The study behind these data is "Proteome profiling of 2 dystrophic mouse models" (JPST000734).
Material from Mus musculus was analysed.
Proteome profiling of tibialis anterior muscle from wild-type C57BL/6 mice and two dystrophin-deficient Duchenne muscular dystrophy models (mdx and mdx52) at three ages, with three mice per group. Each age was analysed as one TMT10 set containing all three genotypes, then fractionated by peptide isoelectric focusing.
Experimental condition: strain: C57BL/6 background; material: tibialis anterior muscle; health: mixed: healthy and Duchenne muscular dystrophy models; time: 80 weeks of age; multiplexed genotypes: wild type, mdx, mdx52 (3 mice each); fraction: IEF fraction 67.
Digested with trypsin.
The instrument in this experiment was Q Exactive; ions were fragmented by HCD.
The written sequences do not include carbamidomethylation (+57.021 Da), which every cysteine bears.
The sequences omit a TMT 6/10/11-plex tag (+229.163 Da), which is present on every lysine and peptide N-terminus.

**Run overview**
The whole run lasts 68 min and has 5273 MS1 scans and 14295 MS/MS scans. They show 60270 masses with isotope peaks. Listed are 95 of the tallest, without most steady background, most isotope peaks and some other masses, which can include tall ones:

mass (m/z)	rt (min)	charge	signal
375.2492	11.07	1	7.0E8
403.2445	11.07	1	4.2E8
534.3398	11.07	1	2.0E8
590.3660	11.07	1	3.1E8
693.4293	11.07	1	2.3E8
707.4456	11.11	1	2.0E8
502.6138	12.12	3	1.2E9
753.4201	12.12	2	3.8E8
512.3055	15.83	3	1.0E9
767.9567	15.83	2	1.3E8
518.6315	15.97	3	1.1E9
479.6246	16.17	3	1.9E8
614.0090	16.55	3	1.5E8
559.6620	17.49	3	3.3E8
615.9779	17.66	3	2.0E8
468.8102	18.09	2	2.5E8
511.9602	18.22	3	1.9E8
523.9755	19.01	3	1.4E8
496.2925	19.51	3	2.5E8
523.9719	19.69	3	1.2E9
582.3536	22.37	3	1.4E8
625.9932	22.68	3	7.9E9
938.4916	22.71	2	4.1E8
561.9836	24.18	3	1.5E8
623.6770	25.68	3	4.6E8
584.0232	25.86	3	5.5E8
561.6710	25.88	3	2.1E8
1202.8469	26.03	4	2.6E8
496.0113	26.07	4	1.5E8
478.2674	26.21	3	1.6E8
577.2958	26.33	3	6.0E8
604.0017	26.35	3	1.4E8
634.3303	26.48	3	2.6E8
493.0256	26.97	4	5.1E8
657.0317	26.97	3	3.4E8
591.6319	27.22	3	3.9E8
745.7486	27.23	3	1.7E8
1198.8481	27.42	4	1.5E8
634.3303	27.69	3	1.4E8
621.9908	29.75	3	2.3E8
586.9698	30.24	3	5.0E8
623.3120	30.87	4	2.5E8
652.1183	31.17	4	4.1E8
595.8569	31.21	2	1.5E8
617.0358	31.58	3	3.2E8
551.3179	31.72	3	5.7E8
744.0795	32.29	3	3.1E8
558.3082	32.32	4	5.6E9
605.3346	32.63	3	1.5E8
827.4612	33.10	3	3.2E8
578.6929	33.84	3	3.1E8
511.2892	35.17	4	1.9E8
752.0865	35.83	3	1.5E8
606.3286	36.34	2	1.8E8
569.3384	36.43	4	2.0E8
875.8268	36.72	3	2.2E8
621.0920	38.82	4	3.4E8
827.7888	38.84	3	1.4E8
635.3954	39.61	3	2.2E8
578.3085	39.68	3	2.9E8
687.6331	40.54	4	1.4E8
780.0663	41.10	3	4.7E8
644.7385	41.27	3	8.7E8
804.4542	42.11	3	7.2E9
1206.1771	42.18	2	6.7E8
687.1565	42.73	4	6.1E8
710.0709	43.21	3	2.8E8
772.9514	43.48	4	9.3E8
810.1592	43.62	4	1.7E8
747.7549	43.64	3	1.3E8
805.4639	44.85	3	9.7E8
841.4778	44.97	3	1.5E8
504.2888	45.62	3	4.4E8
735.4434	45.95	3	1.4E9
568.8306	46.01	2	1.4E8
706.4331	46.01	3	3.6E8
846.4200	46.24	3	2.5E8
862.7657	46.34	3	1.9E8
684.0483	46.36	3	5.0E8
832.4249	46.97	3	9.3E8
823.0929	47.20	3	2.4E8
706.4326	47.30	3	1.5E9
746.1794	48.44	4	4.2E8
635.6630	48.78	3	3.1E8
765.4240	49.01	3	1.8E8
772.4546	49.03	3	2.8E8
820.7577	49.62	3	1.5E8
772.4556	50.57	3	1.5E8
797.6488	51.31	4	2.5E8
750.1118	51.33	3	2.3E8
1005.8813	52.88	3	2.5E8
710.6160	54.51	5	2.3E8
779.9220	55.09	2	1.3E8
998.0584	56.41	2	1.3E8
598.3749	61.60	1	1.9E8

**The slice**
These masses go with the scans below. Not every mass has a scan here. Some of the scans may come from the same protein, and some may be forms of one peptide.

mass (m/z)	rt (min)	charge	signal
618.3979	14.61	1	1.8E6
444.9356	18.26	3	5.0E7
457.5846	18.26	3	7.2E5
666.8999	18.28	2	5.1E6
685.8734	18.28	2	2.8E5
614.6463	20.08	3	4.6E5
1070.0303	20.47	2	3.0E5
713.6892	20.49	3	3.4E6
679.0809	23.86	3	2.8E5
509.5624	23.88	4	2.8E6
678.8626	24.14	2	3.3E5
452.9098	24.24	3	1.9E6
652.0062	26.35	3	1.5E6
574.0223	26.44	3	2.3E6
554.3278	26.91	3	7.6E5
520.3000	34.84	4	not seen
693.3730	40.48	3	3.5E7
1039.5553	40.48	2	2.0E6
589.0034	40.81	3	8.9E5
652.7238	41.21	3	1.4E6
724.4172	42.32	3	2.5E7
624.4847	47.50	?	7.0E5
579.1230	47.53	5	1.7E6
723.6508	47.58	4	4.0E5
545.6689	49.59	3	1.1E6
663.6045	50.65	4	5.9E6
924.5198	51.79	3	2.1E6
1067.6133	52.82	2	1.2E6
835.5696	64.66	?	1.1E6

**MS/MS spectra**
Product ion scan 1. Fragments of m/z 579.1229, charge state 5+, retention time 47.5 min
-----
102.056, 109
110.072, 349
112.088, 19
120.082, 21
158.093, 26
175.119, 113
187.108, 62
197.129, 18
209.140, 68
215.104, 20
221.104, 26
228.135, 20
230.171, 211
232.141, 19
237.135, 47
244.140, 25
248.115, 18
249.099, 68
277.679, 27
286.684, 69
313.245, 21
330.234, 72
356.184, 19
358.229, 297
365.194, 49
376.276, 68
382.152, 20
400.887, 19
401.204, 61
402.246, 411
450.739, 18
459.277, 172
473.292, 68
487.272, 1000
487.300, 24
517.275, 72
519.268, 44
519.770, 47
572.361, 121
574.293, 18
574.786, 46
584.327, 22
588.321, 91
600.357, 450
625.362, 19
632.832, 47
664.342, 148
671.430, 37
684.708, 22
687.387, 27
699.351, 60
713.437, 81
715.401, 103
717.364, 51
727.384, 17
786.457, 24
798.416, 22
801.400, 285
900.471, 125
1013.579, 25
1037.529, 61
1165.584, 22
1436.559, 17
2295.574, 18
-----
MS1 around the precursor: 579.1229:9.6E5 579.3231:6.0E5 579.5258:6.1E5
Peptide call: QEILEN[+0.9840]KDVVVQHVHFDGLGR
Confidence: good, 95%
From: Sorting and assembly machinery component 50 homolog (Samm50, Q8BGH2)
Ion assignments:
-----
102.056, 109 imm(E)
110.072, 349 imm(H)
112.088, 19 imm(R-NH3)
120.082, 21 imm(F)
158.093, 26 y1-NH3
175.119, 113 y1
187.108, 62 internal DV-CO
197.129, 18 ?
209.140, 68 internal HV-CO
215.104, 20 internal DV
221.104, 26 ?
228.135, 20 internal VQ
230.171, 211 cleaved tag
232.141, 19 y2
237.135, 47 internal HV
244.140, 25 ?
248.115, 18 ?
249.099, 68 ?
277.679, 27 ?
286.684, 69 ?
313.245, 21 ?
330.234, 72 a1
356.184, 19 ?
358.229, 297 b1
365.194, 49 internal VQH
376.276, 68 ?
382.152, 20 ?
400.887, 19 ?
401.204, 61 y7 2+
402.246, 411 y4
450.739, 18 y8 2+
459.277, 172 a2
473.292, 68 internal N[+0.9840]K
487.272, 1000 b2
487.300, 24 ?
517.275, 72 y5
519.268, 44 y9 2+
519.770, 47 y9 2+ 13C
572.361, 121 a3
574.293, 18 y10-H2O 2+
574.786, 46 y10-NH3 2+
584.327, 22 ?
588.321, 91 internal N[+0.9840]KD
600.357, 450 b3
625.362, 19 ?
632.832, 47 y11 2+
664.342, 148 y6
671.430, 37 internal KDVV
684.708, 22 ?
687.387, 27 internal N[+0.9840]KDV
699.351, 60 ?
713.437, 81 b4
715.401, 103 b8 2+
717.364, 51 internal EN[+0.9840]KD
727.384, 17 ?
786.457, 24 ?
798.416, 22 ?
801.400, 285 y7
900.471, 125 y8
1013.579, 25 ?
1037.529, 61 y9
1165.584, 22 y10
1436.559, 17 ?
2295.574, 18 ?
-----

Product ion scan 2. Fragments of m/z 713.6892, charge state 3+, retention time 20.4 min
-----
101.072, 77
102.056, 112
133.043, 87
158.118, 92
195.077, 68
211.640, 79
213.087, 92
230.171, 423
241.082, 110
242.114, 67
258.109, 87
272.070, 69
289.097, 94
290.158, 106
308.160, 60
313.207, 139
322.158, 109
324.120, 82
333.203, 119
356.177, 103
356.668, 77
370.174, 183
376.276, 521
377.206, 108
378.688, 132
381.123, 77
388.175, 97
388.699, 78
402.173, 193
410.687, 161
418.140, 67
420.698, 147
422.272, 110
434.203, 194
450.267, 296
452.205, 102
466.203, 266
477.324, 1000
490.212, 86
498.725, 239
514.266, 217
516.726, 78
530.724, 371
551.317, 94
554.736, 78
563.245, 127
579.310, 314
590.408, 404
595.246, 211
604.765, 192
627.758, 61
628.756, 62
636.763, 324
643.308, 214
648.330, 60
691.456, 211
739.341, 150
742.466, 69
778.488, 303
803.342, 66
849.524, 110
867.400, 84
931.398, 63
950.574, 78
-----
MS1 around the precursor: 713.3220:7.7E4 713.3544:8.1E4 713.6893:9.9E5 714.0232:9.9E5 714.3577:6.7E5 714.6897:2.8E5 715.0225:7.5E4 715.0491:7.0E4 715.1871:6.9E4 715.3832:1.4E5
Peptide call: M[+15.9949]HECQEETASTLTK
Confidence: firm, 99%
From: Xin actin-binding repeat-containing protein 2 (Xirp2, Q4U4S6)
Ion assignments:
-----
101.072, 77 imm(Q)
102.056, 112 imm(E)
133.043, 87 imm(C(cam))
158.118, 92 ?
195.077, 68 ?
211.640, 79 ?
213.087, 92 ?
230.171, 423 cleaved tag
241.082, 110 ?
242.114, 67 ?
258.109, 87 internal QE
272.070, 69 ?
289.097, 94 internal CQ
290.158, 106 ?
308.160, 60 ?
313.207, 139 ?
322.158, 109 b3 2+
324.120, 82 ?
333.203, 119 ?
356.177, 103 ?
356.668, 77 ?
370.174, 183 ?
376.276, 521 y1
377.206, 108 b1
378.688, 132 ?
381.123, 77 ?
388.175, 97 ?
388.699, 78 ?
402.173, 193 b4 2+
410.687, 161 ?
418.140, 67 internal ECQ
420.698, 147 ?
422.272, 110 ?
434.203, 194 ?
450.267, 296 b2-CH4SO
452.205, 102 ?
466.203, 266 b5 2+
477.324, 1000 y2
490.212, 86 ?
498.725, 239 ?
514.266, 217 b2
516.726, 78 ?
530.724, 371 b6 2+
551.317, 94 ?
554.736, 78 ?
563.245, 127 ?
579.310, 314 b3-CH4SO
590.408, 404 y3
595.246, 211 b7 2+
604.765, 192 ?
627.758, 61 ?
628.756, 62 ?
636.763, 324 b8-H2O 2+
643.308, 214 b3
648.330, 60 ?
691.456, 211 y4
739.341, 150 b4-CH4SO
742.466, 69 ?
778.488, 303 y5
803.342, 66 b4
849.524, 110 y6
867.400, 84 b5-CH4SO
931.398, 63 b5
950.574, 78 y7
-----

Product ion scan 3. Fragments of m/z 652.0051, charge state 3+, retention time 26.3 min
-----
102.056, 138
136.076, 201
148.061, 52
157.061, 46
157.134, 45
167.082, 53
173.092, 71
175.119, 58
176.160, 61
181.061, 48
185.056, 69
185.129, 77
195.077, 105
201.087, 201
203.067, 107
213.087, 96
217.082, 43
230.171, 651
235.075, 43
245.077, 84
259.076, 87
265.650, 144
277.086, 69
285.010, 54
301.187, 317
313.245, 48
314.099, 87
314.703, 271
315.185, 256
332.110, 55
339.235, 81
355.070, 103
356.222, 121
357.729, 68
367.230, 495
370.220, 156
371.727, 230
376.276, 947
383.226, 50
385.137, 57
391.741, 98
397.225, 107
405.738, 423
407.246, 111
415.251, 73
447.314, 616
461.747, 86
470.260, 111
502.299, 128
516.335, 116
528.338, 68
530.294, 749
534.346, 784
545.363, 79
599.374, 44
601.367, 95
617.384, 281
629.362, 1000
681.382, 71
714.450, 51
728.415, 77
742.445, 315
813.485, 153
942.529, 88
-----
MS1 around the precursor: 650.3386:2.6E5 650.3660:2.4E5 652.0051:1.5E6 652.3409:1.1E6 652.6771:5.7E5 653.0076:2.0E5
Peptide call: HYVIAESDEM[+15.9949]SAK
Confidence: firm, 99%
From: UDP-N-acetylglucosamine transferase subunit ALG14 (Alg14, Q9D081)
Ion assignments:
-----
102.056, 138 imm(E)
136.076, 201 imm(Y)
148.061, 52 ?
157.061, 46 ?
157.134, 45 internal IA-CO
167.082, 53 ?
173.092, 71 internal AE-CO
175.119, 58 ?
176.160, 61 ?
181.061, 48 ?
185.056, 69 internal SD-H2O
185.129, 77 internal IA
195.077, 105 ?
201.087, 201 internal AE
203.067, 107 internal SD
213.087, 96 ?
217.082, 43 internal ES
230.171, 651 cleaved tag
235.075, 43 internal M[+15.9949]S
245.077, 84 internal DE
259.076, 87 internal EM[+15.9949]-H2O
265.650, 144 b2 2+
277.086, 69 internal EM[+15.9949]
285.010, 54 ?
301.187, 317 ?
313.245, 48 ?
314.099, 87 internal ESD-H2O
314.703, 271 ?
315.185, 256 b3 2+
332.110, 55 internal ESD
339.235, 81 a1
355.070, 103 ?
356.222, 121 ?
357.729, 68 ?
367.230, 495 b1
370.220, 156 ?
371.727, 230 b4 2+
376.276, 947 y1
383.226, 50 ?
385.137, 57 ?
391.741, 98 ?
397.225, 107 ?
405.738, 423 ?
407.246, 111 b5 2+
415.251, 73 ?
447.314, 616 y2
461.747, 86 ?
470.260, 111 ?
502.299, 128 a2
516.335, 116 y3-H2O
528.338, 68 ?
530.294, 749 b2
534.346, 784 y3
545.363, 79 ?
599.374, 44 ?
601.367, 95 a3
617.384, 281 y4-CH4SO
629.362, 1000 b3
681.382, 71 y4
714.450, 51 a4
728.415, 77 ?
742.445, 315 b4
813.485, 153 b5
942.529, 88 b6
-----

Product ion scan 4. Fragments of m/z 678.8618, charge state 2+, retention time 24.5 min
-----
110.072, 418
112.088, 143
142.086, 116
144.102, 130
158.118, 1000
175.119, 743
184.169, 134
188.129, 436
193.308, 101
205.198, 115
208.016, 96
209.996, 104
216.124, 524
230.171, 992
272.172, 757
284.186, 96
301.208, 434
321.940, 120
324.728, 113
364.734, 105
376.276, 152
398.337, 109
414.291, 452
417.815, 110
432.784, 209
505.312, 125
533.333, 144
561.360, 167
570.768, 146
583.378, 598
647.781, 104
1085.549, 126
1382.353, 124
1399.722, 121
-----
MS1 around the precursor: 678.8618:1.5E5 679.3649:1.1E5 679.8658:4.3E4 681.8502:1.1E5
Peptide call: AIFHEEEPR
Confidence: firm, 98%
From: AP-3 complex subunit delta-1 (Ap3d1, O54774)
Ion assignments:
-----
110.072, 418 imm(H)
112.088, 143 imm(R-NH3)
142.086, 116 ?
144.102, 130 ?
158.118, 1000 ?
175.119, 743 y1
184.169, 134 ?
188.129, 436 ?
193.308, 101 ?
205.198, 115 ?
208.016, 96 ?
209.996, 104 ?
216.124, 524 ?
230.171, 992 cleaved tag
272.172, 757 y2
284.186, 96 ?
301.208, 434 b1
321.940, 120 ?
324.728, 113 ?
364.734, 105 ?
376.276, 152 ?
398.337, 109 ?
414.291, 452 b2
417.815, 110 ?
432.784, 209 ?
505.312, 125 ?
533.333, 144 ?
561.360, 167 b3
570.768, 146 ?
583.378, 598 ?
647.781, 104 ?
1085.549, 126 b7
1382.353, 124 ?
1399.722, 121 ?
-----

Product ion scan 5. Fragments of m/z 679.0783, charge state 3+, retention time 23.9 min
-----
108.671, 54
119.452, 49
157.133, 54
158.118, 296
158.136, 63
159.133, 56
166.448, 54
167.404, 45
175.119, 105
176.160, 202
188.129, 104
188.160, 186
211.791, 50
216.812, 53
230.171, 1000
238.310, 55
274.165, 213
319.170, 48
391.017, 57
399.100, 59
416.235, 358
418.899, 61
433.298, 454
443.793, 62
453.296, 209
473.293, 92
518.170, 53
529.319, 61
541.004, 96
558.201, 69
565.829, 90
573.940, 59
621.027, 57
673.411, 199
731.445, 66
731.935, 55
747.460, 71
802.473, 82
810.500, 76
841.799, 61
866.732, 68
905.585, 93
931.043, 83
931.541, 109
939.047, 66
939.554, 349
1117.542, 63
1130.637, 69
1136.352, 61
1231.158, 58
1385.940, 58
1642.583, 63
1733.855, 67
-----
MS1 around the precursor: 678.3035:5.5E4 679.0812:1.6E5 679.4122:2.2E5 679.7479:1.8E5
Peptide call: ADIKEDKDGK
Confidence: good, 95%
From: Myelin expression factor 2 (Myef2, Q8C854)
Ion assignments:
-----
108.671, 54 ?
119.452, 49 ?
157.133, 54 ?
158.118, 296 ?
158.136, 63 ?
159.133, 56 ?
166.448, 54 ?
167.404, 45 ?
175.119, 105 ?
176.160, 202 ?
188.129, 104 ?
188.160, 186 ?
211.791, 50 ?
216.812, 53 ?
230.171, 1000 cleaved tag
238.310, 55 ?
274.165, 213 ?
319.170, 48 ?
391.017, 57 ?
399.100, 59 ?
416.235, 358 b2
418.899, 61 ?
433.298, 454 y2
443.793, 62 b4 2+
453.296, 209 y4 2+
473.293, 92 ?
518.170, 53 ?
529.319, 61 b3
541.004, 96 ?
558.201, 69 ?
565.829, 90 b6 2+
573.940, 59 ?
621.027, 57 ?
673.411, 199 ?
731.445, 66 ?
731.935, 55 ?
747.460, 71 ?
802.473, 82 ?
810.500, 76 y8 2+
841.799, 61 ?
866.732, 68 ?
905.585, 93 y4
931.043, 83 ?
931.541, 109 ?
939.047, 66 ?
939.554, 349 ?
1117.542, 63 ?
1130.637, 69 ?
1136.352, 61 ?
1231.158, 58 ?
1385.940, 58 ?
1642.583, 63 ?
1733.855, 67 ?
-----

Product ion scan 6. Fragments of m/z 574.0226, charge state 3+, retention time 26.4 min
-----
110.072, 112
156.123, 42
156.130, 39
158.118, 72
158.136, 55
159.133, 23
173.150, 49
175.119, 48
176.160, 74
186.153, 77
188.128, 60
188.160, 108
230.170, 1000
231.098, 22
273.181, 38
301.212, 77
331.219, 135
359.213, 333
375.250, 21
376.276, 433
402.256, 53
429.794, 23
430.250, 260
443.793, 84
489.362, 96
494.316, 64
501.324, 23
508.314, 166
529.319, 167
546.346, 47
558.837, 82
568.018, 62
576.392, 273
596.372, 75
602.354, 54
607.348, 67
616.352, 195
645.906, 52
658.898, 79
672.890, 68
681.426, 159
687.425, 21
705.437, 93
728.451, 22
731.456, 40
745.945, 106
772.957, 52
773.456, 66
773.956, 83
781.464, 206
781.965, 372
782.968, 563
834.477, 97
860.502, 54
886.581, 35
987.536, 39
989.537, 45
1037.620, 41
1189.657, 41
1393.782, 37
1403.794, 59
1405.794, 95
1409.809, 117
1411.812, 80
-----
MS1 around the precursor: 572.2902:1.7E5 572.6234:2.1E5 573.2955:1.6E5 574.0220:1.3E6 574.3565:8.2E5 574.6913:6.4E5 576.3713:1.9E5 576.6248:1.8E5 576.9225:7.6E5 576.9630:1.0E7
Peptide call: EAVKEESIK
Confidence: firm, 99%
From: Dynamin-like GTPase OPA1, mitochondrial (Opa1, P58281)
Ion assignments:
-----
110.072, 112 ?
156.123, 42 ?
156.130, 39 ?
158.118, 72 ?
158.136, 55 ?
159.133, 23 ?
173.150, 49 ?
175.119, 48 ?
176.160, 74 ?
186.153, 77 ?
188.128, 60 ?
188.160, 108 ?
230.170, 1000 cleaved tag
231.098, 22 ?
273.181, 38 ?
301.212, 77 ?
331.219, 135 a1
359.213, 333 b1
375.250, 21 ?
376.276, 433 y1
402.256, 53 a2
429.794, 23 ?
430.250, 260 b2
443.793, 84 b4 2+
489.362, 96 y2
494.316, 64 ?
501.324, 23 a3
508.314, 166 b5 2+
529.319, 167 b3
546.346, 47 ?
558.837, 82 ?
568.018, 62 precursor-H2O 3+
576.392, 273 y3
596.372, 75 y6 2+
602.354, 54 ?
607.348, 67 b7-H2O 2+
616.352, 195 b7 2+
645.906, 52 y7 2+
658.898, 79 ?
672.890, 68 b8 2+
681.426, 159 y8 2+
687.425, 21 y4-H2O
705.437, 93 y4
728.451, 22 ?
731.456, 40 ?
745.945, 106 ?
772.957, 52 ?
773.456, 66 ?
773.956, 83 ?
781.464, 206 ?
781.965, 372 ?
782.968, 563 ?
834.477, 97 y5
860.502, 54 ?
886.581, 35 b4
987.536, 39 ?
989.537, 45 ?
1037.620, 41 ?
1189.657, 41 ?
1393.782, 37 ?
1403.794, 59 ?
1405.794, 95 ?
1409.809, 117 ?
1411.812, 80 ?
-----

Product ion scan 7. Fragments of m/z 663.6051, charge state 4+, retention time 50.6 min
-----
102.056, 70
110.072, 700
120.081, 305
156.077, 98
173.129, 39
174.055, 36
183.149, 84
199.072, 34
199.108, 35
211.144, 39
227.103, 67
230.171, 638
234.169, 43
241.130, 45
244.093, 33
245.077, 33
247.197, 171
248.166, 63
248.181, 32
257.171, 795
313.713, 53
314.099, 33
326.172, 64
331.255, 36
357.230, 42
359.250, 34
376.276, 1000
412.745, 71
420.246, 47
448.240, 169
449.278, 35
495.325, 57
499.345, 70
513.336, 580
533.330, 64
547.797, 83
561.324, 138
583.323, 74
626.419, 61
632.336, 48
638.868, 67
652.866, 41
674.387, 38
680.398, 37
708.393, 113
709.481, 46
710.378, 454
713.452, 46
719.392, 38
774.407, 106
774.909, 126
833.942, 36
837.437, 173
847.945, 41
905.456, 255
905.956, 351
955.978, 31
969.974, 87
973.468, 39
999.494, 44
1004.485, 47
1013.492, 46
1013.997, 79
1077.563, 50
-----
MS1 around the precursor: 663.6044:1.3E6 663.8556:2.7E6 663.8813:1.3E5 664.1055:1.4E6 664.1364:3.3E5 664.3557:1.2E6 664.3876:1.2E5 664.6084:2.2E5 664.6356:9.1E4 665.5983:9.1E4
Peptide call: W[+31.9898]LFETRPIDQFDESLHK
Confidence: good, 90%
From: Xin actin-binding repeat-containing protein 2 (Xirp2, Q4U4S6)
Ion assignments:
-----
102.056, 70 imm(E)
110.072, 700 imm(H)
120.081, 305 imm(F)
156.077, 98 ?
173.129, 39 ?
174.055, 36 ?
183.149, 84 internal PI-CO
199.072, 34 ?
199.108, 35 ?
211.144, 39 internal PI
227.103, 67 ?
230.171, 638 cleaved tag
234.169, 43 ?
241.130, 45 ?
244.093, 33 internal DQ
245.077, 33 internal DE
247.197, 171 ?
248.166, 63 ?
248.181, 32 ?
257.171, 795 y2 2+
313.713, 53 y3 2+
314.099, 33 ?
326.172, 64 internal PID
331.255, 36 ?
357.230, 42 y4 2+
359.250, 34 y1-NH3
376.276, 1000 y1
412.745, 71 y5-H2O 2+
420.246, 47 a1
448.240, 169 b1
449.278, 35 ?
495.325, 57 y2-H2O
499.345, 70 ?
513.336, 580 y2
533.330, 64 a2
547.797, 83 b6 2+
561.324, 138 b2
583.323, 74 ?
626.419, 61 y3
632.336, 48 ?
638.868, 67 ?
652.866, 41 b8 2+
674.387, 38 ?
680.398, 37 a3
708.393, 113 b3
709.481, 46 ?
710.378, 454 b9 2+
713.452, 46 y4
719.392, 38 ?
774.407, 106 b10 2+
774.909, 126 b10 2+ 13C
833.942, 36 ?
837.437, 173 b4
847.945, 41 b11 2+
905.456, 255 b12 2+
905.956, 351 b12 2+ 13C
955.978, 31 ?
969.974, 87 b13 2+
973.468, 39 ?
999.494, 44 ?
1004.485, 47 b14-H2O 2+
1013.492, 46 b14 2+
1013.997, 79 b14 2+ 13C
1077.563, 50 b6-NH3
-----

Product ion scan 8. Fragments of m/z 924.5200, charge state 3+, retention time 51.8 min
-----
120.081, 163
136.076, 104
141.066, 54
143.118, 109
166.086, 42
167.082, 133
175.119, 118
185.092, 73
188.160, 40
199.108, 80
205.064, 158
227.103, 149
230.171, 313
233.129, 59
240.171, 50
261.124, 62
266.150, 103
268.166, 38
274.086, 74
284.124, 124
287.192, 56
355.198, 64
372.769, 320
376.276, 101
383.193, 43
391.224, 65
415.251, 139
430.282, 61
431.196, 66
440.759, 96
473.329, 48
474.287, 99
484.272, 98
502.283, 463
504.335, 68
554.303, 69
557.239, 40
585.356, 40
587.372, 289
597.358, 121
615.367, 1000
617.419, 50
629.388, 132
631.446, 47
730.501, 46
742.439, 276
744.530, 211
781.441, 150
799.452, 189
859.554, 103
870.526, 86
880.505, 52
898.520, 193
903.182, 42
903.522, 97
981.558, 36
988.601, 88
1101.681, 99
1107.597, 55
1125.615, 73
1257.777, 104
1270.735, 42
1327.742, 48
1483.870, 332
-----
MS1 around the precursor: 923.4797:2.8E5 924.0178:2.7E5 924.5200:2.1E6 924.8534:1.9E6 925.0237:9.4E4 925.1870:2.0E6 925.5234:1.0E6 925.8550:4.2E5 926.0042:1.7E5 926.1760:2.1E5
Peptide call: GQSLPSVM[+15.9949]GSVPEGVLEDIKVR
Confidence: firm, 99%
From: Actin-related protein 10 (Actr10, Q9QZB7)
Ion assignments:
-----
120.081, 163 ?
136.076, 104 ?
141.066, 54 ?
143.118, 109 ?
166.086, 42 ?
167.082, 133 internal PS-H2O
175.119, 118 y1
185.092, 73 internal PS
188.160, 40 ?
199.108, 80 internal PE-CO
205.064, 158 internal M[+15.9949]G
227.103, 149 internal PE
230.171, 313 cleaved tag
233.129, 59 ?
240.171, 50 ?
261.124, 62 ?
266.150, 103 ?
268.166, 38 ?
274.086, 74 ?
284.124, 124 internal PEG
287.192, 56 b1
355.198, 64 ?
372.769, 320 y4 2+
376.276, 101 ?
383.193, 43 internal VPEG
391.224, 65 ?
415.251, 139 b2
430.282, 61 y5 2+
431.196, 66 internal PSVM[+15.9949]
440.759, 96 ?
473.329, 48 ?
474.287, 99 a3
484.272, 98 b3-H2O
502.283, 463 b3
504.335, 68 ?
554.303, 69 ?
557.239, 40 ?
585.356, 40 ?
587.372, 289 a4
597.358, 121 b4-H2O
615.367, 1000 b4
617.419, 50 ?
629.388, 132 y9 2+
631.446, 47 y3
730.501, 46 ?
742.439, 276 y11 2+
744.530, 211 y4
781.441, 150 b6-H2O
799.452, 189 b6
859.554, 103 y5
870.526, 86 a7
880.505, 52 b7-H2O
898.520, 193 b7
903.182, 42 precursor-CH4SO 3+
903.522, 97 precursor-CH4SO 3+ 13C
981.558, 36 b8-CH4SO
988.601, 88 y6
1101.681, 99 y7
1107.597, 55 ?
1125.615, 73 b10-CH4SO
1257.777, 104 y9
1270.735, 42 ?
1327.742, 48 ?
1483.870, 332 y11
-----

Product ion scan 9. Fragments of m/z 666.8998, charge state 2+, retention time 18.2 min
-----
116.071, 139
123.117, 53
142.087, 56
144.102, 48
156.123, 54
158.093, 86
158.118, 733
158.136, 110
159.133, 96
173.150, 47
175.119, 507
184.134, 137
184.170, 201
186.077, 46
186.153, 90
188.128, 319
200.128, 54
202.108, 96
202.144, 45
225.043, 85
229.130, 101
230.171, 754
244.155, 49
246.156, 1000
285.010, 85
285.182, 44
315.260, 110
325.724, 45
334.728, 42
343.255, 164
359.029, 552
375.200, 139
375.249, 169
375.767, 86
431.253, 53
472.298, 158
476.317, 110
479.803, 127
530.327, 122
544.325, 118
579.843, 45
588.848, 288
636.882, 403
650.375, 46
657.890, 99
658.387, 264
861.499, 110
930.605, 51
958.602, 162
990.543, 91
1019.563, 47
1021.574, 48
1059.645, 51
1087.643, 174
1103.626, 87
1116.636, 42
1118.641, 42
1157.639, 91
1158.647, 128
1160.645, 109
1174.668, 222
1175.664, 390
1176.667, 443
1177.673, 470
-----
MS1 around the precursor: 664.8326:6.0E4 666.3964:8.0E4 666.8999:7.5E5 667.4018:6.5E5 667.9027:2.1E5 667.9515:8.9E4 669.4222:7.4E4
Peptide call: LEKEEAR
Confidence: good, 95%
From: cAMP-dependent protein kinase type I-alpha regulatory subunit (Prkar1a, Q9DBC7)
Ion assignments:
-----
116.071, 139 ?
123.117, 53 ?
142.087, 56 ?
144.102, 48 ?
156.123, 54 ?
158.093, 86 y1-NH3
158.118, 733 ?
158.136, 110 ?
159.133, 96 ?
173.150, 47 ?
175.119, 507 y1
184.134, 137 ?
184.170, 201 ?
186.077, 46 ?
186.153, 90 ?
188.128, 319 ?
200.128, 54 ?
202.108, 96 ?
202.144, 45 ?
225.043, 85 ?
229.130, 101 y2-NH3
230.171, 754 cleaved tag
244.155, 49 ?
246.156, 1000 y2
285.010, 85 ?
285.182, 44 ?
315.260, 110 a1
325.724, 45 ?
334.728, 42 ?
343.255, 164 b1
359.029, 552 ?
375.200, 139 y3
375.249, 169 ?
375.767, 86 ?
431.253, 53 y5 2+
472.298, 158 b2
476.317, 110 ?
479.803, 127 b4 2+
530.327, 122 ?
544.325, 118 b5 2+
579.843, 45 b6 2+
588.848, 288 ?
636.882, 403 ?
650.375, 46 ?
657.890, 99 precursor-H2O 2+
658.387, 264 precursor-NH3 2+
861.499, 110 y5
930.605, 51 a4
958.602, 162 b4
990.543, 91 y6
1019.563, 47 ?
1021.574, 48 ?
1059.645, 51 a5
1087.643, 174 b5
1103.626, 87 ?
1116.636, 42 ?
1118.641, 42 ?
1157.639, 91 ?
1158.647, 128 ?
1160.645, 109 ?
1174.668, 222 ?
1175.664, 390 ?
1176.667, 443 ?
1177.673, 470 ?
-----

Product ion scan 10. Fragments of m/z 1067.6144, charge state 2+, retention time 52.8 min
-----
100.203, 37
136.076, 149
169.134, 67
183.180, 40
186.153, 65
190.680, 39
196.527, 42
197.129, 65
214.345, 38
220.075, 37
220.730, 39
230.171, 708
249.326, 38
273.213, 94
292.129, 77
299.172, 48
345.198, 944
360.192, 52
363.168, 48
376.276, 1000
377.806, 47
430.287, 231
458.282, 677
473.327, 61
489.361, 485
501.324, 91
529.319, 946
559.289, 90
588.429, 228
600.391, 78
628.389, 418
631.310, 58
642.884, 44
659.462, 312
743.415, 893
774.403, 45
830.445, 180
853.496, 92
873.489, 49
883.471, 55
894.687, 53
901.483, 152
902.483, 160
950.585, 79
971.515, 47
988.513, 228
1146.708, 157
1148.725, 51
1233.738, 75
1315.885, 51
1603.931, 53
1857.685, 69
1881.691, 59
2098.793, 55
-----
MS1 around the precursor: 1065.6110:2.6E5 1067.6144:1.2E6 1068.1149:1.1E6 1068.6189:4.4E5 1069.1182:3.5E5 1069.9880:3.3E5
Peptide call: DLAVDSASPVYQAVIK
Confidence: firm, 99%
From: LIM domain-binding protein 3 (Ldb3, Q9JKS4)
Ion assignments:
-----
100.203, 37 ?
136.076, 149 imm(Y)
169.134, 67 internal PV-CO
183.180, 40 ?
186.153, 65 ?
190.680, 39 ?
196.527, 42 ?
197.129, 65 internal PV
214.345, 38 ?
220.075, 37 ?
220.730, 39 ?
230.171, 708 cleaved tag
249.326, 38 ?
273.213, 94 ?
292.129, 77 internal YQ
299.172, 48 internal QAV
345.198, 944 b1
360.192, 52 internal PVY
363.168, 48 internal YQA
376.276, 1000 y1
377.806, 47 ?
430.287, 231 a2
458.282, 677 b2
473.327, 61 ?
489.361, 485 y2
501.324, 91 a3
529.319, 946 b3
559.289, 90 internal PVYQA
588.429, 228 y3
600.391, 78 a4
628.389, 418 b4
631.310, 58 ?
642.884, 44 ?
659.462, 312 y4
743.415, 893 b5
774.403, 45 ?
830.445, 180 b6
853.496, 92 ?
873.489, 49 a7
883.471, 55 b7-H2O
894.687, 53 ?
901.483, 152 b7
902.483, 160 b7 13C
950.585, 79 y6
971.515, 47 ?
988.513, 228 b8
1146.708, 157 y8
1148.725, 51 ?
1233.738, 75 y9
1315.885, 51 ?
1603.931, 53 ?
1857.685, 69 ?
1881.691, 59 ?
2098.793, 55 ?
-----

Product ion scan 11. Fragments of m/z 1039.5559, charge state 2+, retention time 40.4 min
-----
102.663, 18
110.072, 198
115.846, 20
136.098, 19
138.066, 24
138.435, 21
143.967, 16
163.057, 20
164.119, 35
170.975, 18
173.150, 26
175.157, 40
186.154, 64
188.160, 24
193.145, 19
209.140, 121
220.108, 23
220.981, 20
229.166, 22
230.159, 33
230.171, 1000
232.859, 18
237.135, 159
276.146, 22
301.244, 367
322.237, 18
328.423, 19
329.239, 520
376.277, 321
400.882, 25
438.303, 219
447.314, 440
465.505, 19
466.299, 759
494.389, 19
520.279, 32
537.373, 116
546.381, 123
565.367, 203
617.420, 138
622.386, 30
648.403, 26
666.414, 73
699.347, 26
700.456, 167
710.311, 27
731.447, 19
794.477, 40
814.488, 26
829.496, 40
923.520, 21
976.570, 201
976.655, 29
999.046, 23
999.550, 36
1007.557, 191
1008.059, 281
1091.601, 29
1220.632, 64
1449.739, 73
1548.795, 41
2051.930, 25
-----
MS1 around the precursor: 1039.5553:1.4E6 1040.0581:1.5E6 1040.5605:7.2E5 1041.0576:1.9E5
Peptide call: VHVTQEDFEM[+15.9949]AVAK
Confidence: firm, 99%
From: 26S proteasome regulatory subunit 8 (Psmc5, P62196)
Ion assignments:
-----
102.663, 18 ?
110.072, 198 imm(H)
115.846, 20 ?
136.098, 19 ?
138.066, 24 ?
138.435, 21 ?
143.967, 16 ?
163.057, 20 ?
164.119, 35 ?
170.975, 18 ?
173.150, 26 ?
175.157, 40 ?
186.154, 64 ?
188.160, 24 ?
193.145, 19 ?
209.140, 121 internal HV-CO
220.108, 23 ?
220.981, 20 ?
229.166, 22 ?
230.159, 33 ?
230.171, 1000 cleaved tag
232.859, 18 ?
237.135, 159 internal HV
276.146, 22 ?
301.244, 367 a1
322.237, 18 ?
328.423, 19 ?
329.239, 520 b1
376.277, 321 y1
400.882, 25 ?
438.303, 219 a2
447.314, 440 y2
465.505, 19 ?
466.299, 759 b2
494.389, 19 ?
520.279, 32 ?
537.373, 116 a3
546.381, 123 y3
565.367, 203 b3
617.420, 138 y4
622.386, 30 ?
648.403, 26 b4-H2O
666.414, 73 b4
699.347, 26 ?
700.456, 167 y5-CH4SO
710.311, 27 ?
731.447, 19 ?
794.477, 40 b5
814.488, 26 ?
829.496, 40 y6-CH4SO
923.520, 21 b6
976.570, 201 y7-CH4SO
976.655, 29 ?
999.046, 23 ?
999.550, 36 ?
1007.557, 191 precursor-CH4SO 2+
1008.059, 281 precursor-CH4SO 2+ 13C
1091.601, 29 y8-CH4SO
1220.632, 64 y9-CH4SO
1449.739, 73 y11-CH4SO
1548.795, 41 ?
2051.930, 25 ?
-----

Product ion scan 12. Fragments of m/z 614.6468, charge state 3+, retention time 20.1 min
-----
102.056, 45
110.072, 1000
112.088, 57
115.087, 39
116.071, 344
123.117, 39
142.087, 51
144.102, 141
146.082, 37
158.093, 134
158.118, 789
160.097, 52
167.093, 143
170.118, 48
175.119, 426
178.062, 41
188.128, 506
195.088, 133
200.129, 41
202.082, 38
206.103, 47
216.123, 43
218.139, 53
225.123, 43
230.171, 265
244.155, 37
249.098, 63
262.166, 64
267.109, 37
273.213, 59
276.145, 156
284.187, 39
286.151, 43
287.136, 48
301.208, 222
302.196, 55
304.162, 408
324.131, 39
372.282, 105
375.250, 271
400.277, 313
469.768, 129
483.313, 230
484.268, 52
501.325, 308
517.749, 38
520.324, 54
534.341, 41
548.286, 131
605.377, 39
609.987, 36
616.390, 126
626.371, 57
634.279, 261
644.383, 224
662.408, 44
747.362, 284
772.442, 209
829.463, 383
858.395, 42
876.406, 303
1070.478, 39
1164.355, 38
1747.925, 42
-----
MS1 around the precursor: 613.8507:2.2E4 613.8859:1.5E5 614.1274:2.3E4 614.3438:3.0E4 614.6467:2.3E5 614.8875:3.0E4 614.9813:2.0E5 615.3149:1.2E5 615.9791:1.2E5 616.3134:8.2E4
Peptide call: AVTE[+14.0157]QGHELSNEER
Confidence: good, 90%
From: 14-3-3 protein beta/alpha (Ywhab, Q9CQV8)
Ion assignments:
-----
102.056, 45 imm(E)
110.072, 1000 imm(H)
112.088, 57 imm(R-NH3)
115.087, 39 ?
116.071, 344 ?
123.117, 39 ?
142.087, 51 ?
144.102, 141 ?
146.082, 37 ?
158.093, 134 y1-NH3
158.118, 789 ?
160.097, 52 ?
167.093, 143 internal GH-CO
170.118, 48 ?
175.119, 426 y1
178.062, 41 ?
188.128, 506 ?
195.088, 133 internal GH
200.129, 41 ?
202.082, 38 internal SN
206.103, 47 ?
216.123, 43 ?
218.139, 53 ?
225.123, 43 ?
230.171, 265 cleaved tag
244.155, 37 ?
249.098, 63 internal HE-H2O
262.166, 64 ?
267.109, 37 internal HE
273.213, 59 a1
276.145, 156 ?
284.187, 39 ?
286.151, 43 y2-H2O
287.136, 48 y2-NH3
301.208, 222 b1
302.196, 55 ?
304.162, 408 y2
324.131, 39 internal GHE
372.282, 105 a2
375.250, 271 ?
400.277, 313 b2
469.768, 129 ?
483.313, 230 b3-H2O
484.268, 52 ?
501.325, 308 b3
517.749, 38 ?
520.324, 54 ?
534.341, 41 ?
548.286, 131 b8 2+
605.377, 39 ?
609.987, 36 ?
616.390, 126 a4
626.371, 57 b4-H2O
634.279, 261 y5
644.383, 224 b4
662.408, 44 ?
747.362, 284 y6
772.442, 209 b5
829.463, 383 b6
858.395, 42 y7-H2O
876.406, 303 y7
1070.478, 39 y9
1164.355, 38 ?
1747.925, 42 ?
-----

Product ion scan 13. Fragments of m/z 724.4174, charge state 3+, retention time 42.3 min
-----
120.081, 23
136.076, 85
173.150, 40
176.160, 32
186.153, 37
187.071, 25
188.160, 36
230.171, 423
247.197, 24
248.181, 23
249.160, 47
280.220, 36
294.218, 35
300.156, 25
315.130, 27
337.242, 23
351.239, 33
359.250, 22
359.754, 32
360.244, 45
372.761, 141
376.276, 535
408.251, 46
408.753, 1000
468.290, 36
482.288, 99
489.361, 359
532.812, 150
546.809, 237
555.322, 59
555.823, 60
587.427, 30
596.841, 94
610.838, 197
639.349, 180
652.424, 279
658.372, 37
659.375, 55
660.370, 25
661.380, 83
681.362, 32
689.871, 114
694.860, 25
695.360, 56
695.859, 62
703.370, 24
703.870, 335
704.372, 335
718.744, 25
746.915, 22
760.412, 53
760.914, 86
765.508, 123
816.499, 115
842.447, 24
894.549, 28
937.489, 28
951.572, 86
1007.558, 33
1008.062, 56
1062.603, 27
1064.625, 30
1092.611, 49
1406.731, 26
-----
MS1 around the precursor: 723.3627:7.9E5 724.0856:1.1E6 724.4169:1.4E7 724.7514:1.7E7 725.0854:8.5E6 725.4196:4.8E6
Peptide call: KNDFEQGELYLK
Confidence: firm, 99%
From: Serine beta-lactamase-like protein LACTB, mitochondrial (Lactb, Q9EP89)
Ion assignments:
-----
120.081, 23 imm(F)
136.076, 85 imm(Y)
173.150, 40 ?
176.160, 32 ?
186.153, 37 ?
187.071, 25 internal GE
188.160, 36 ?
230.171, 423 cleaved tag
247.197, 24 ?
248.181, 23 ?
249.160, 47 ?
280.220, 36 ?
294.218, 35 b1 2+
300.156, 25 internal GEL
315.130, 27 internal EQG
337.242, 23 ?
351.239, 33 b2 2+
359.250, 22 y1-NH3
359.754, 32 ?
360.244, 45 ?
372.761, 141 ?
376.276, 535 y1
408.251, 46 ?
408.753, 1000 b3 2+
468.290, 36 ?
482.288, 99 b4 2+
489.361, 359 y2
532.812, 150 ?
546.809, 237 b5 2+
555.322, 59 ?
555.823, 60 ?
587.427, 30 b1
596.841, 94 ?
610.838, 197 b6 2+
639.349, 180 b7 2+
652.424, 279 y3
658.372, 37 ?
659.375, 55 ?
660.370, 25 ?
661.380, 83 ?
681.362, 32 ?
689.871, 114 ?
694.860, 25 b8-H2O 2+
695.360, 56 b8-NH3 2+
695.859, 62 b8-NH3 2+ 13C
703.370, 24 ?
703.870, 335 b8 2+
704.372, 335 b8 2+ 13C
718.744, 25 precursor-NH3 3+
746.915, 22 ?
760.412, 53 b9 2+
760.914, 86 b9 2+ 13C
765.508, 123 y4
816.499, 115 b3
842.447, 24 ?
894.549, 28 y5
937.489, 28 ?
951.572, 86 y6
1007.558, 33 ?
1008.062, 56 ?
1062.603, 27 y7-NH3
1064.625, 30 ?
1092.611, 49 b5
1406.731, 26 b8
-----

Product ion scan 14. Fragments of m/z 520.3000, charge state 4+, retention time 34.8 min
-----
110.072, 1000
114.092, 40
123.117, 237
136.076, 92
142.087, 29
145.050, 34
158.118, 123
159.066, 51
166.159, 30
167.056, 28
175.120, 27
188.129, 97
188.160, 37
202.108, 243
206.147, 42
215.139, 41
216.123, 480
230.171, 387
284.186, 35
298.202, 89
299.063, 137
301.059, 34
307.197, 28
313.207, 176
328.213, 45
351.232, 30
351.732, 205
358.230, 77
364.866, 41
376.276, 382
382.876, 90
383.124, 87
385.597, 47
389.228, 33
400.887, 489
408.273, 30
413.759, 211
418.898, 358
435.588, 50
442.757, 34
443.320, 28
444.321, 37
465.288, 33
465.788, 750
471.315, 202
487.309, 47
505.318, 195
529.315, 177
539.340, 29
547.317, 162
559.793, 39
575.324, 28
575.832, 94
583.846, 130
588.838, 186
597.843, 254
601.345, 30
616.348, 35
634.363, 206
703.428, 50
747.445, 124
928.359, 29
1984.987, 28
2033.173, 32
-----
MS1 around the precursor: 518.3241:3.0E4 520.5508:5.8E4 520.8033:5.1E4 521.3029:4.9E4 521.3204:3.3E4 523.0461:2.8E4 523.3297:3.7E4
Peptide call: KDLDYTHLEEK
Confidence: firm, 99%
From: Early endosome antigen 1 (Eea1, Q8BL66)
Ion assignments:
-----
110.072, 1000 imm(H)
114.092, 40 ?
123.117, 237 ?
136.076, 92 imm(Y)
142.087, 29 ?
145.050, 34 ?
158.118, 123 ?
159.066, 51 ?
166.159, 30 ?
167.056, 28 ?
175.120, 27 ?
188.129, 97 ?
188.160, 37 ?
202.108, 243 ?
206.147, 42 ?
215.139, 41 ?
216.123, 480 ?
230.171, 387 cleaved tag
284.186, 35 ?
298.202, 89 ?
299.063, 137 ?
301.059, 34 ?
307.197, 28 ?
313.207, 176 ?
328.213, 45 ?
351.232, 30 ?
351.732, 205 b2 2+
358.230, 77 ?
364.866, 41 ?
376.276, 382 y1
382.876, 90 ?
383.124, 87 ?
385.597, 47 ?
389.228, 33 ?
400.887, 489 ?
408.273, 30 b3 2+
413.759, 211 ?
418.898, 358 ?
435.588, 50 ?
442.757, 34 y5 2+
443.320, 28 ?
444.321, 37 ?
465.288, 33 ?
465.788, 750 b4 2+
471.315, 202 ?
487.309, 47 y2-H2O
505.318, 195 y2
529.315, 177 ?
539.340, 29 ?
547.317, 162 b5 2+
559.793, 39 ?
575.324, 28 ?
575.832, 94 ?
583.846, 130 ?
588.838, 186 b6-H2O 2+
597.843, 254 b6 2+
601.345, 30 ?
616.348, 35 y3-H2O
634.363, 206 y3
703.428, 50 ?
747.445, 124 y4
928.359, 29 ?
1984.987, 28 ?
2033.173, 32 ?
-----

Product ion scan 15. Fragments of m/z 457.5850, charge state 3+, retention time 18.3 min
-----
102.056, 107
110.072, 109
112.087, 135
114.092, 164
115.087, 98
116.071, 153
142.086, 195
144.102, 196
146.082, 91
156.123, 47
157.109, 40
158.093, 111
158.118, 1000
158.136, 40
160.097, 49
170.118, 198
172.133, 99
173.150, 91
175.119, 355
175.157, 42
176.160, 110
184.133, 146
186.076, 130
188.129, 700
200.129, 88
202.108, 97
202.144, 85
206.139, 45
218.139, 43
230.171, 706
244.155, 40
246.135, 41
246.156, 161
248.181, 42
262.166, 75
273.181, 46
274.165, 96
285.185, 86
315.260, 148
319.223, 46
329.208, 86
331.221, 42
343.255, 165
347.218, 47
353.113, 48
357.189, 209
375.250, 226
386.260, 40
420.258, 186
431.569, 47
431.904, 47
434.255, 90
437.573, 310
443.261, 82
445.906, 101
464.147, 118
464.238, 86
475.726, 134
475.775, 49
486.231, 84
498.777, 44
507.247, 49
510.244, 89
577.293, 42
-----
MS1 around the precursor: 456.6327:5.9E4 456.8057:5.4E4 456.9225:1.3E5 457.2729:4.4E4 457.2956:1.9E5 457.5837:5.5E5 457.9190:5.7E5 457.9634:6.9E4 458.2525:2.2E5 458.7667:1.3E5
Compared with scan 9, the neutral mass is about 37.95 Da heavier. Recurring here: that scan's b1, y1 and y2. Moved by the same mass, divided by the ion's charge: that scan's b2 to 510.244, b4 2+ to 498.777.
Peptide call: LEKEEAR, carrying a calcium ion in place of two protons (+37.947 Da) at an undetermined site
Confidence: good, 90%
From: cAMP-dependent protein kinase type I-alpha regulatory subunit (Prkar1a, Q9DBC7)
Ion assignments:
-----
102.056, 107 imm(E)
110.072, 109 ?
112.087, 135 imm(R-NH3)
114.092, 164 ?
115.087, 98 ?
116.071, 153 ?
142.086, 195 ?
144.102, 196 ?
146.082, 91 ?
156.123, 47 ?
157.109, 40 y1-H2O
158.093, 111 y1-NH3
158.118, 1000 ?
158.136, 40 ?
160.097, 49 ?
170.118, 198 ?
172.133, 99 ?
173.150, 91 ?
175.119, 355 y1
175.157, 42 ?
176.160, 110 ?
184.133, 146 ?
186.076, 130 ?
188.129, 700 ?
200.129, 88 ?
202.108, 97 ?
202.144, 85 ?
206.139, 45 ?
218.139, 43 ?
230.171, 706 cleaved tag
244.155, 40 ?
246.135, 41 ?
246.156, 161 y2
248.181, 42 ?
262.166, 75 ?
273.181, 46 ?
274.165, 96 ?
285.185, 86 ?
315.260, 148 a1
319.223, 46 ?
329.208, 86 ?
331.221, 42 ?
343.255, 165 b1
347.218, 47 ?
353.113, 48 ?
357.189, 209 y3-H2O
375.250, 226 ?
386.260, 40 ?
420.258, 186 ?
431.569, 47 ?
431.904, 47 ?
434.255, 90 b3 2+
437.573, 310 ?
443.261, 82 ?
445.906, 101 ?
464.147, 118 ?
464.238, 86 ?
475.726, 134 ?
475.775, 49 ?
486.231, 84 y4-H2O
498.777, 44 b4 2+
507.247, 49 ?
510.244, 89 b2
577.293, 42 ?
-----

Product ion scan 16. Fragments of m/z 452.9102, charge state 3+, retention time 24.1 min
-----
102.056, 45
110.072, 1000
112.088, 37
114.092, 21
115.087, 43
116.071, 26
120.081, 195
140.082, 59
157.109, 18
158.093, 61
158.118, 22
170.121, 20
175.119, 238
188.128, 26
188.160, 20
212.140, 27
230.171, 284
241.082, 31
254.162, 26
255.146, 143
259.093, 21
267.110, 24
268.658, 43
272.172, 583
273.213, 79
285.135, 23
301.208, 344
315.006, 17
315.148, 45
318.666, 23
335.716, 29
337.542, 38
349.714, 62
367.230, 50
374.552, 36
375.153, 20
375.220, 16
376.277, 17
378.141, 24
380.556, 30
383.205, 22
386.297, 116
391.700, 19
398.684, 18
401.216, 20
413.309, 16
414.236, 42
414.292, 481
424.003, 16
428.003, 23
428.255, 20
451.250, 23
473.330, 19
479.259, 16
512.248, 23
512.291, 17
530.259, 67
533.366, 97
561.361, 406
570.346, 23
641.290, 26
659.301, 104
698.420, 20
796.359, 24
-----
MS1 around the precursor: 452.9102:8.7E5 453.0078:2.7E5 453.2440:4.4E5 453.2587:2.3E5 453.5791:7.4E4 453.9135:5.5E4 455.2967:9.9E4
Same neutral mass as scan 4, at another charge and at about the same time. Shared peaks include scan 4's b1, b2, b3, y1 and y2.
Peptide call: AIFHEEEPR
Confidence: firm, 99%
From: AP-3 complex subunit delta-1 (Ap3d1, O54774)
Ion assignments:
-----
102.056, 45 imm(E)
110.072, 1000 imm(H)
112.088, 37 imm(R-NH3)
114.092, 21 ?
115.087, 43 ?
116.071, 26 ?
120.081, 195 imm(F)
140.082, 59 ?
157.109, 18 y1-H2O
158.093, 61 y1-NH3
158.118, 22 ?
170.121, 20 ?
175.119, 238 y1
188.128, 26 ?
188.160, 20 ?
212.140, 27 ?
230.171, 284 cleaved tag
241.082, 31 internal EE-H2O
254.162, 26 y2-H2O
255.146, 143 y2-NH3
259.093, 21 internal EE
267.110, 24 internal HE
268.658, 43 ?
272.172, 583 y2
273.213, 79 a1
285.135, 23 internal FH
301.208, 344 b1
315.006, 17 ?
315.148, 45 y7 3+
318.666, 23 ?
335.716, 29 ?
337.542, 38 ?
349.714, 62 b4 2+
367.230, 50 ?
374.552, 36 ?
375.153, 20 ?
375.220, 16 ?
376.277, 17 ?
378.141, 24 ?
380.556, 30 ?
383.205, 22 y3-H2O
386.297, 116 a2
391.700, 19 ?
398.684, 18 y6 2+
401.216, 20 y3
413.309, 16 ?
414.236, 42 b5 2+
414.292, 481 b2
424.003, 16 ?
428.003, 23 ?
428.255, 20 ?
451.250, 23 ?
473.330, 19 ?
479.259, 16 ?
512.248, 23 y4-H2O
512.291, 17 ?
530.259, 67 y4
533.366, 97 a3
561.361, 406 b3
570.346, 23 ?
641.290, 26 y5-H2O
659.301, 104 y5
698.420, 20 b4
796.359, 24 y6
-----

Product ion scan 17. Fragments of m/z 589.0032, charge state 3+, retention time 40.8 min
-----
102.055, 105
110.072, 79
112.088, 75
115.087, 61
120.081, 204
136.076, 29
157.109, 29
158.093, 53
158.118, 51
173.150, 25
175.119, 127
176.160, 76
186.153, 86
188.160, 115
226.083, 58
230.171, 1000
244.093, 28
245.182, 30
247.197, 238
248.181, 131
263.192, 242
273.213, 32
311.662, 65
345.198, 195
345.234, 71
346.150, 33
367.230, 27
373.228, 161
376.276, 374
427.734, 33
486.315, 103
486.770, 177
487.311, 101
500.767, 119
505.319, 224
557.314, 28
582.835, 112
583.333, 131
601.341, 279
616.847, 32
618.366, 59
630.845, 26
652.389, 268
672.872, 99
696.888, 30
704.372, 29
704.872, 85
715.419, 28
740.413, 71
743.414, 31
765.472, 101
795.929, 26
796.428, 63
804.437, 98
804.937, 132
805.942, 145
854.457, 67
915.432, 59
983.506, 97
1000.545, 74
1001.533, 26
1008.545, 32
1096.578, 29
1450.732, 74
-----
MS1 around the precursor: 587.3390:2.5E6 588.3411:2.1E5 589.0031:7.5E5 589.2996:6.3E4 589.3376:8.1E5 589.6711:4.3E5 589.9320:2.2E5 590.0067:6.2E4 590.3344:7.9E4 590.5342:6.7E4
Peptide call: E[+14.0157]LDRNELFEK
Confidence: good, 90%
From: Dynamin-like GTPase OPA1, mitochondrial (Opa1, P58281)
Ion assignments:
-----
102.055, 105 imm(E)
110.072, 79 ?
112.088, 75 imm(R-NH3)
115.087, 61 ?
120.081, 204 imm(F)
136.076, 29 ?
157.109, 29 ?
158.093, 53 ?
158.118, 51 ?
173.150, 25 ?
175.119, 127 ?
176.160, 76 ?
186.153, 86 ?
188.160, 115 ?
226.083, 58 ?
230.171, 1000 cleaved tag
244.093, 28 ?
245.182, 30 ?
247.197, 238 ?
248.181, 131 ?
263.192, 242 ?
273.213, 32 ?
311.662, 65 ?
345.198, 195 ?
345.234, 71 a1
346.150, 33 ?
367.230, 27 ?
373.228, 161 b1
376.276, 374 y1
427.734, 33 b5-NH3 2+
486.315, 103 b2
486.770, 177 ?
487.311, 101 y2-H2O
500.767, 119 b6 2+
505.319, 224 y2
557.314, 28 b7 2+
582.835, 112 y7 2+
583.333, 131 precursor-NH3 3+
601.341, 279 b3
616.847, 32 ?
618.366, 59 ?
630.845, 26 b8 2+
652.389, 268 y3
672.872, 99 ?
696.888, 30 y9 2+
704.372, 29 ?
704.872, 85 ?
715.419, 28 ?
740.413, 71 b4-NH3
743.414, 31 ?
765.472, 101 y4
795.929, 26 ?
796.428, 63 ?
804.437, 98 ?
804.937, 132 ?
805.942, 145 ?
854.457, 67 b5-NH3
915.432, 59 ?
983.506, 97 b6-NH3
1000.545, 74 ?
1001.533, 26 ?
1008.545, 32 ?
1096.578, 29 b7-NH3
1450.732, 74 ?
-----

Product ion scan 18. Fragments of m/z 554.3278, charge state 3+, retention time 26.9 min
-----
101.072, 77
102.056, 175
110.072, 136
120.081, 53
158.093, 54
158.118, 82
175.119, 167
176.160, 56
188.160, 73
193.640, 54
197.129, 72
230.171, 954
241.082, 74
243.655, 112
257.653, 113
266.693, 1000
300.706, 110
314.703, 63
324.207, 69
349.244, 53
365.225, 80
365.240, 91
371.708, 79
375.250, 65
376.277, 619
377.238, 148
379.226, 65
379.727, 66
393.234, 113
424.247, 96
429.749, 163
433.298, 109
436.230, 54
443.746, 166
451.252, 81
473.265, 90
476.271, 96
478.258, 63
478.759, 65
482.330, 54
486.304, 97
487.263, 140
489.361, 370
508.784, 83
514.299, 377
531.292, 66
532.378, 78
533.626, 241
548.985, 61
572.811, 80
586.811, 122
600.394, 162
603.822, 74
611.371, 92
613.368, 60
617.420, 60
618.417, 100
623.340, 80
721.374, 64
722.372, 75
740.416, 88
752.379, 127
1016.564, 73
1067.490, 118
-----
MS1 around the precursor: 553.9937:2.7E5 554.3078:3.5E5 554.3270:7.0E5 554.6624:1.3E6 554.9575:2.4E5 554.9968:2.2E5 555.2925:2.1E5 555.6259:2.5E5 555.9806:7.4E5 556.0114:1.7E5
Peptide call: RLEEESAQLK
Confidence: firm, 99%
From: Rab GTPase-activating protein 1 (Rabgap1, A2AWA9)
Ion assignments:
-----
101.072, 77 imm(Q)
102.056, 175 imm(E)
110.072, 136 ?
120.081, 53 ?
158.093, 54 ?
158.118, 82 ?
175.119, 167 ?
176.160, 56 ?
188.160, 73 ?
193.640, 54 b1 2+
197.129, 72 ?
230.171, 954 cleaved tag
241.082, 74 ?
243.655, 112 ?
257.653, 113 ?
266.693, 1000 ?
300.706, 110 ?
314.703, 63 b3 2+
324.207, 69 ?
349.244, 53 ?
365.225, 80 ?
365.240, 91 ?
371.708, 79 ?
375.250, 65 ?
376.277, 619 y1
377.238, 148 ?
379.226, 65 b4 2+
379.727, 66 ?
393.234, 113 ?
424.247, 96 ?
429.749, 163 ?
433.298, 109 ?
436.230, 54 ?
443.746, 166 b5 2+
451.252, 81 ?
473.265, 90 ?
476.271, 96 ?
478.258, 63 b6-H2O 2+
478.759, 65 b6-H2O 2+ 13C
482.330, 54 b2-NH3
486.304, 97 ?
487.263, 140 b6 2+
489.361, 370 y2
508.784, 83 ?
514.299, 377 ?
531.292, 66 ?
532.378, 78 ?
533.626, 241 ?
548.985, 61 ?
572.811, 80 y8-H2O 2+
586.811, 122 b8 2+
600.394, 162 ?
603.822, 74 ?
611.371, 92 b3-NH3
613.368, 60 ?
617.420, 60 y3
618.417, 100 ?
623.340, 80 ?
721.374, 64 ?
722.372, 75 ?
740.416, 88 b4-NH3
752.379, 127 ?
1016.564, 73 ?
1067.490, 118 ?
-----

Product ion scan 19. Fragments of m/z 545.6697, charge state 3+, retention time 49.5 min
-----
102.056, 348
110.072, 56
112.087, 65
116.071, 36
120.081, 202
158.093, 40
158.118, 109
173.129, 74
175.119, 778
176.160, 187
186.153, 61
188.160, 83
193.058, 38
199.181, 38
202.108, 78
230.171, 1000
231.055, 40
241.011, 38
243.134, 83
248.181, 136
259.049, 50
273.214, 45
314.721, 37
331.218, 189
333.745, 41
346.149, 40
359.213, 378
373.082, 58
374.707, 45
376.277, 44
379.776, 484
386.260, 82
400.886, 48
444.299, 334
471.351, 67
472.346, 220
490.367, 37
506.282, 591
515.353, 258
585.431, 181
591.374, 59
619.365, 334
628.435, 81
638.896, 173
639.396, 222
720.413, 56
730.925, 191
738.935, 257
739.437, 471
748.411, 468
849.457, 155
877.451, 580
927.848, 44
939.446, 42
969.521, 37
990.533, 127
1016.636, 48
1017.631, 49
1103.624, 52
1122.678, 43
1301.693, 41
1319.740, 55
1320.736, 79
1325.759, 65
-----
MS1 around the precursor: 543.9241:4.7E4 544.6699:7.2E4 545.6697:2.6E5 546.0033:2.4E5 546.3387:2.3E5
Peptide call: EFLEEIIKR
Confidence: firm, 99%
From: Ubiquitin-protein ligase E3B (Ube3b, Q9ES34)
Ion assignments:
-----
102.056, 348 imm(E)
110.072, 56 ?
112.087, 65 imm(R-NH3)
116.071, 36 ?
120.081, 202 imm(F)
158.093, 40 y1-NH3
158.118, 109 ?
173.129, 74 ?
175.119, 778 y1
176.160, 187 ?
186.153, 61 ?
188.160, 83 ?
193.058, 38 ?
199.181, 38 ?
202.108, 78 ?
230.171, 1000 cleaved tag
231.055, 40 ?
241.011, 38 ?
243.134, 83 internal LE
248.181, 136 ?
259.049, 50 ?
273.214, 45 ?
314.721, 37 y3-NH3 2+
331.218, 189 a1
333.745, 41 ?
346.149, 40 ?
359.213, 378 b1
373.082, 58 ?
374.707, 45 ?
376.277, 44 ?
379.776, 484 y4 2+
386.260, 82 ?
400.886, 48 ?
444.299, 334 y5 2+
471.351, 67 internal IK
472.346, 220 ?
490.367, 37 ?
506.282, 591 b2
515.353, 258 y2-NH3
585.431, 181 ?
591.374, 59 a3
619.365, 334 b3
628.435, 81 y3-NH3
638.896, 173 y8 2+
639.396, 222 y8 2+ 13C
720.413, 56 a4
730.925, 191 ?
738.935, 257 ?
739.437, 471 ?
748.411, 468 b4
849.457, 155 a5
877.451, 580 b5
927.848, 44 ?
939.446, 42 ?
969.521, 37 ?
990.533, 127 b6
1016.636, 48 y6
1017.631, 49 y6 13C
1103.624, 52 b7
1122.678, 43 ?
1301.693, 41 ?
1319.740, 55 ?
1320.736, 79 ?
1325.759, 65 ?
-----

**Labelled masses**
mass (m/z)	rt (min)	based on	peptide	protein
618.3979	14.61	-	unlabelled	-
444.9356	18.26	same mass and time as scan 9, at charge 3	LEKEEAR	Prkar1a
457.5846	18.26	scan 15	LEKEEAR + a calcium ion in place of two protons (+37.947 Da) (site open)	Prkar1a
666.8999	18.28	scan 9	LEKEEAR	Prkar1a
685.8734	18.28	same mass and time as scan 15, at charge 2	LEKEEAR, carrying a calcium ion in place of two protons (+37.947 Da) at an undetermined site	Prkar1a
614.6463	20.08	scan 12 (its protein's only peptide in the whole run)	AVTE[+14.0157]QGHELSNEER	Ywhab (rests on one peptide)
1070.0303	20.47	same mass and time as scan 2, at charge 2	M[+15.9949]HECQEETASTLTK	Xirp2
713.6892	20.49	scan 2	M[+15.9949]HECQEETASTLTK	Xirp2
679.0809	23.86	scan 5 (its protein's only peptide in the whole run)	ADIKEDKDGK	Myef2 (rests on one peptide)
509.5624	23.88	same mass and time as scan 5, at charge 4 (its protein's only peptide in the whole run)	ADIKEDKDGK	Myef2 (rests on one peptide)
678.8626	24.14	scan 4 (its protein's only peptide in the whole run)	AIFHEEEPR	Ap3d1 (rests on one peptide)
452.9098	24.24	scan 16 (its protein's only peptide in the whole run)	AIFHEEEPR	Ap3d1 (rests on one peptide)
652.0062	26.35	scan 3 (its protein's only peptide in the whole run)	HYVIAESDEM[+15.9949]SAK	Alg14 (rests on one peptide)
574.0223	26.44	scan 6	EAVKEESIK	Opa1
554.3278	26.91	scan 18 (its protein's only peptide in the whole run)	RLEEESAQLK	Rabgap1 (rests on one peptide)
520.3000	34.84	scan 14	KDLDYTHLEEK	Eea1
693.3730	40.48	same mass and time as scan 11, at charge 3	VHVTQEDFEM[+15.9949]AVAK	Psmc5
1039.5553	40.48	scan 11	VHVTQEDFEM[+15.9949]AVAK	Psmc5
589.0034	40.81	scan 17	E[+14.0157]LDRNELFEK	Opa1
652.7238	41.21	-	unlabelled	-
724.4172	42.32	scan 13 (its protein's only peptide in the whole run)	KNDFEQGELYLK	Lactb (rests on one peptide)
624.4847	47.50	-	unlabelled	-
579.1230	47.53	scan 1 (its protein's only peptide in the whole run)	QEILEN[+0.9840]KDVVVQHVHFDGLGR	Samm50 (rests on one peptide)
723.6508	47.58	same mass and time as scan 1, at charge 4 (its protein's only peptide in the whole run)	QEILEN[+0.9840]KDVVVQHVHFDGLGR	Samm50 (rests on one peptide)
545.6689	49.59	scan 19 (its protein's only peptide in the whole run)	EFLEEIIKR	Ube3b (rests on one peptide)
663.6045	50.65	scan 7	W[+31.9898]LFETRPIDQFDESLHK	Xirp2
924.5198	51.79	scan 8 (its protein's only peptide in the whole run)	GQSLPSVM[+15.9949]GSVPEGVLEDIKVR	Actr10 (rests on one peptide)
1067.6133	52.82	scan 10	DLAVDSASPVYQAVIK	Ldb3
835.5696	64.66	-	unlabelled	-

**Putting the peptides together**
- Scans 2 and 7: 2 peptides of Xin actin-binding repeat-containing protein 2 (Xirp2, Q4U4S6). These scans cover residues 440-453 and 791-807 of its 3784 residues.
- Scans 6 and 17: 2 peptides of Dynamin-like GTPase OPA1, mitochondrial (Opa1, P58281). These scans cover residues 587-596 and 702-710 of its 960 residues.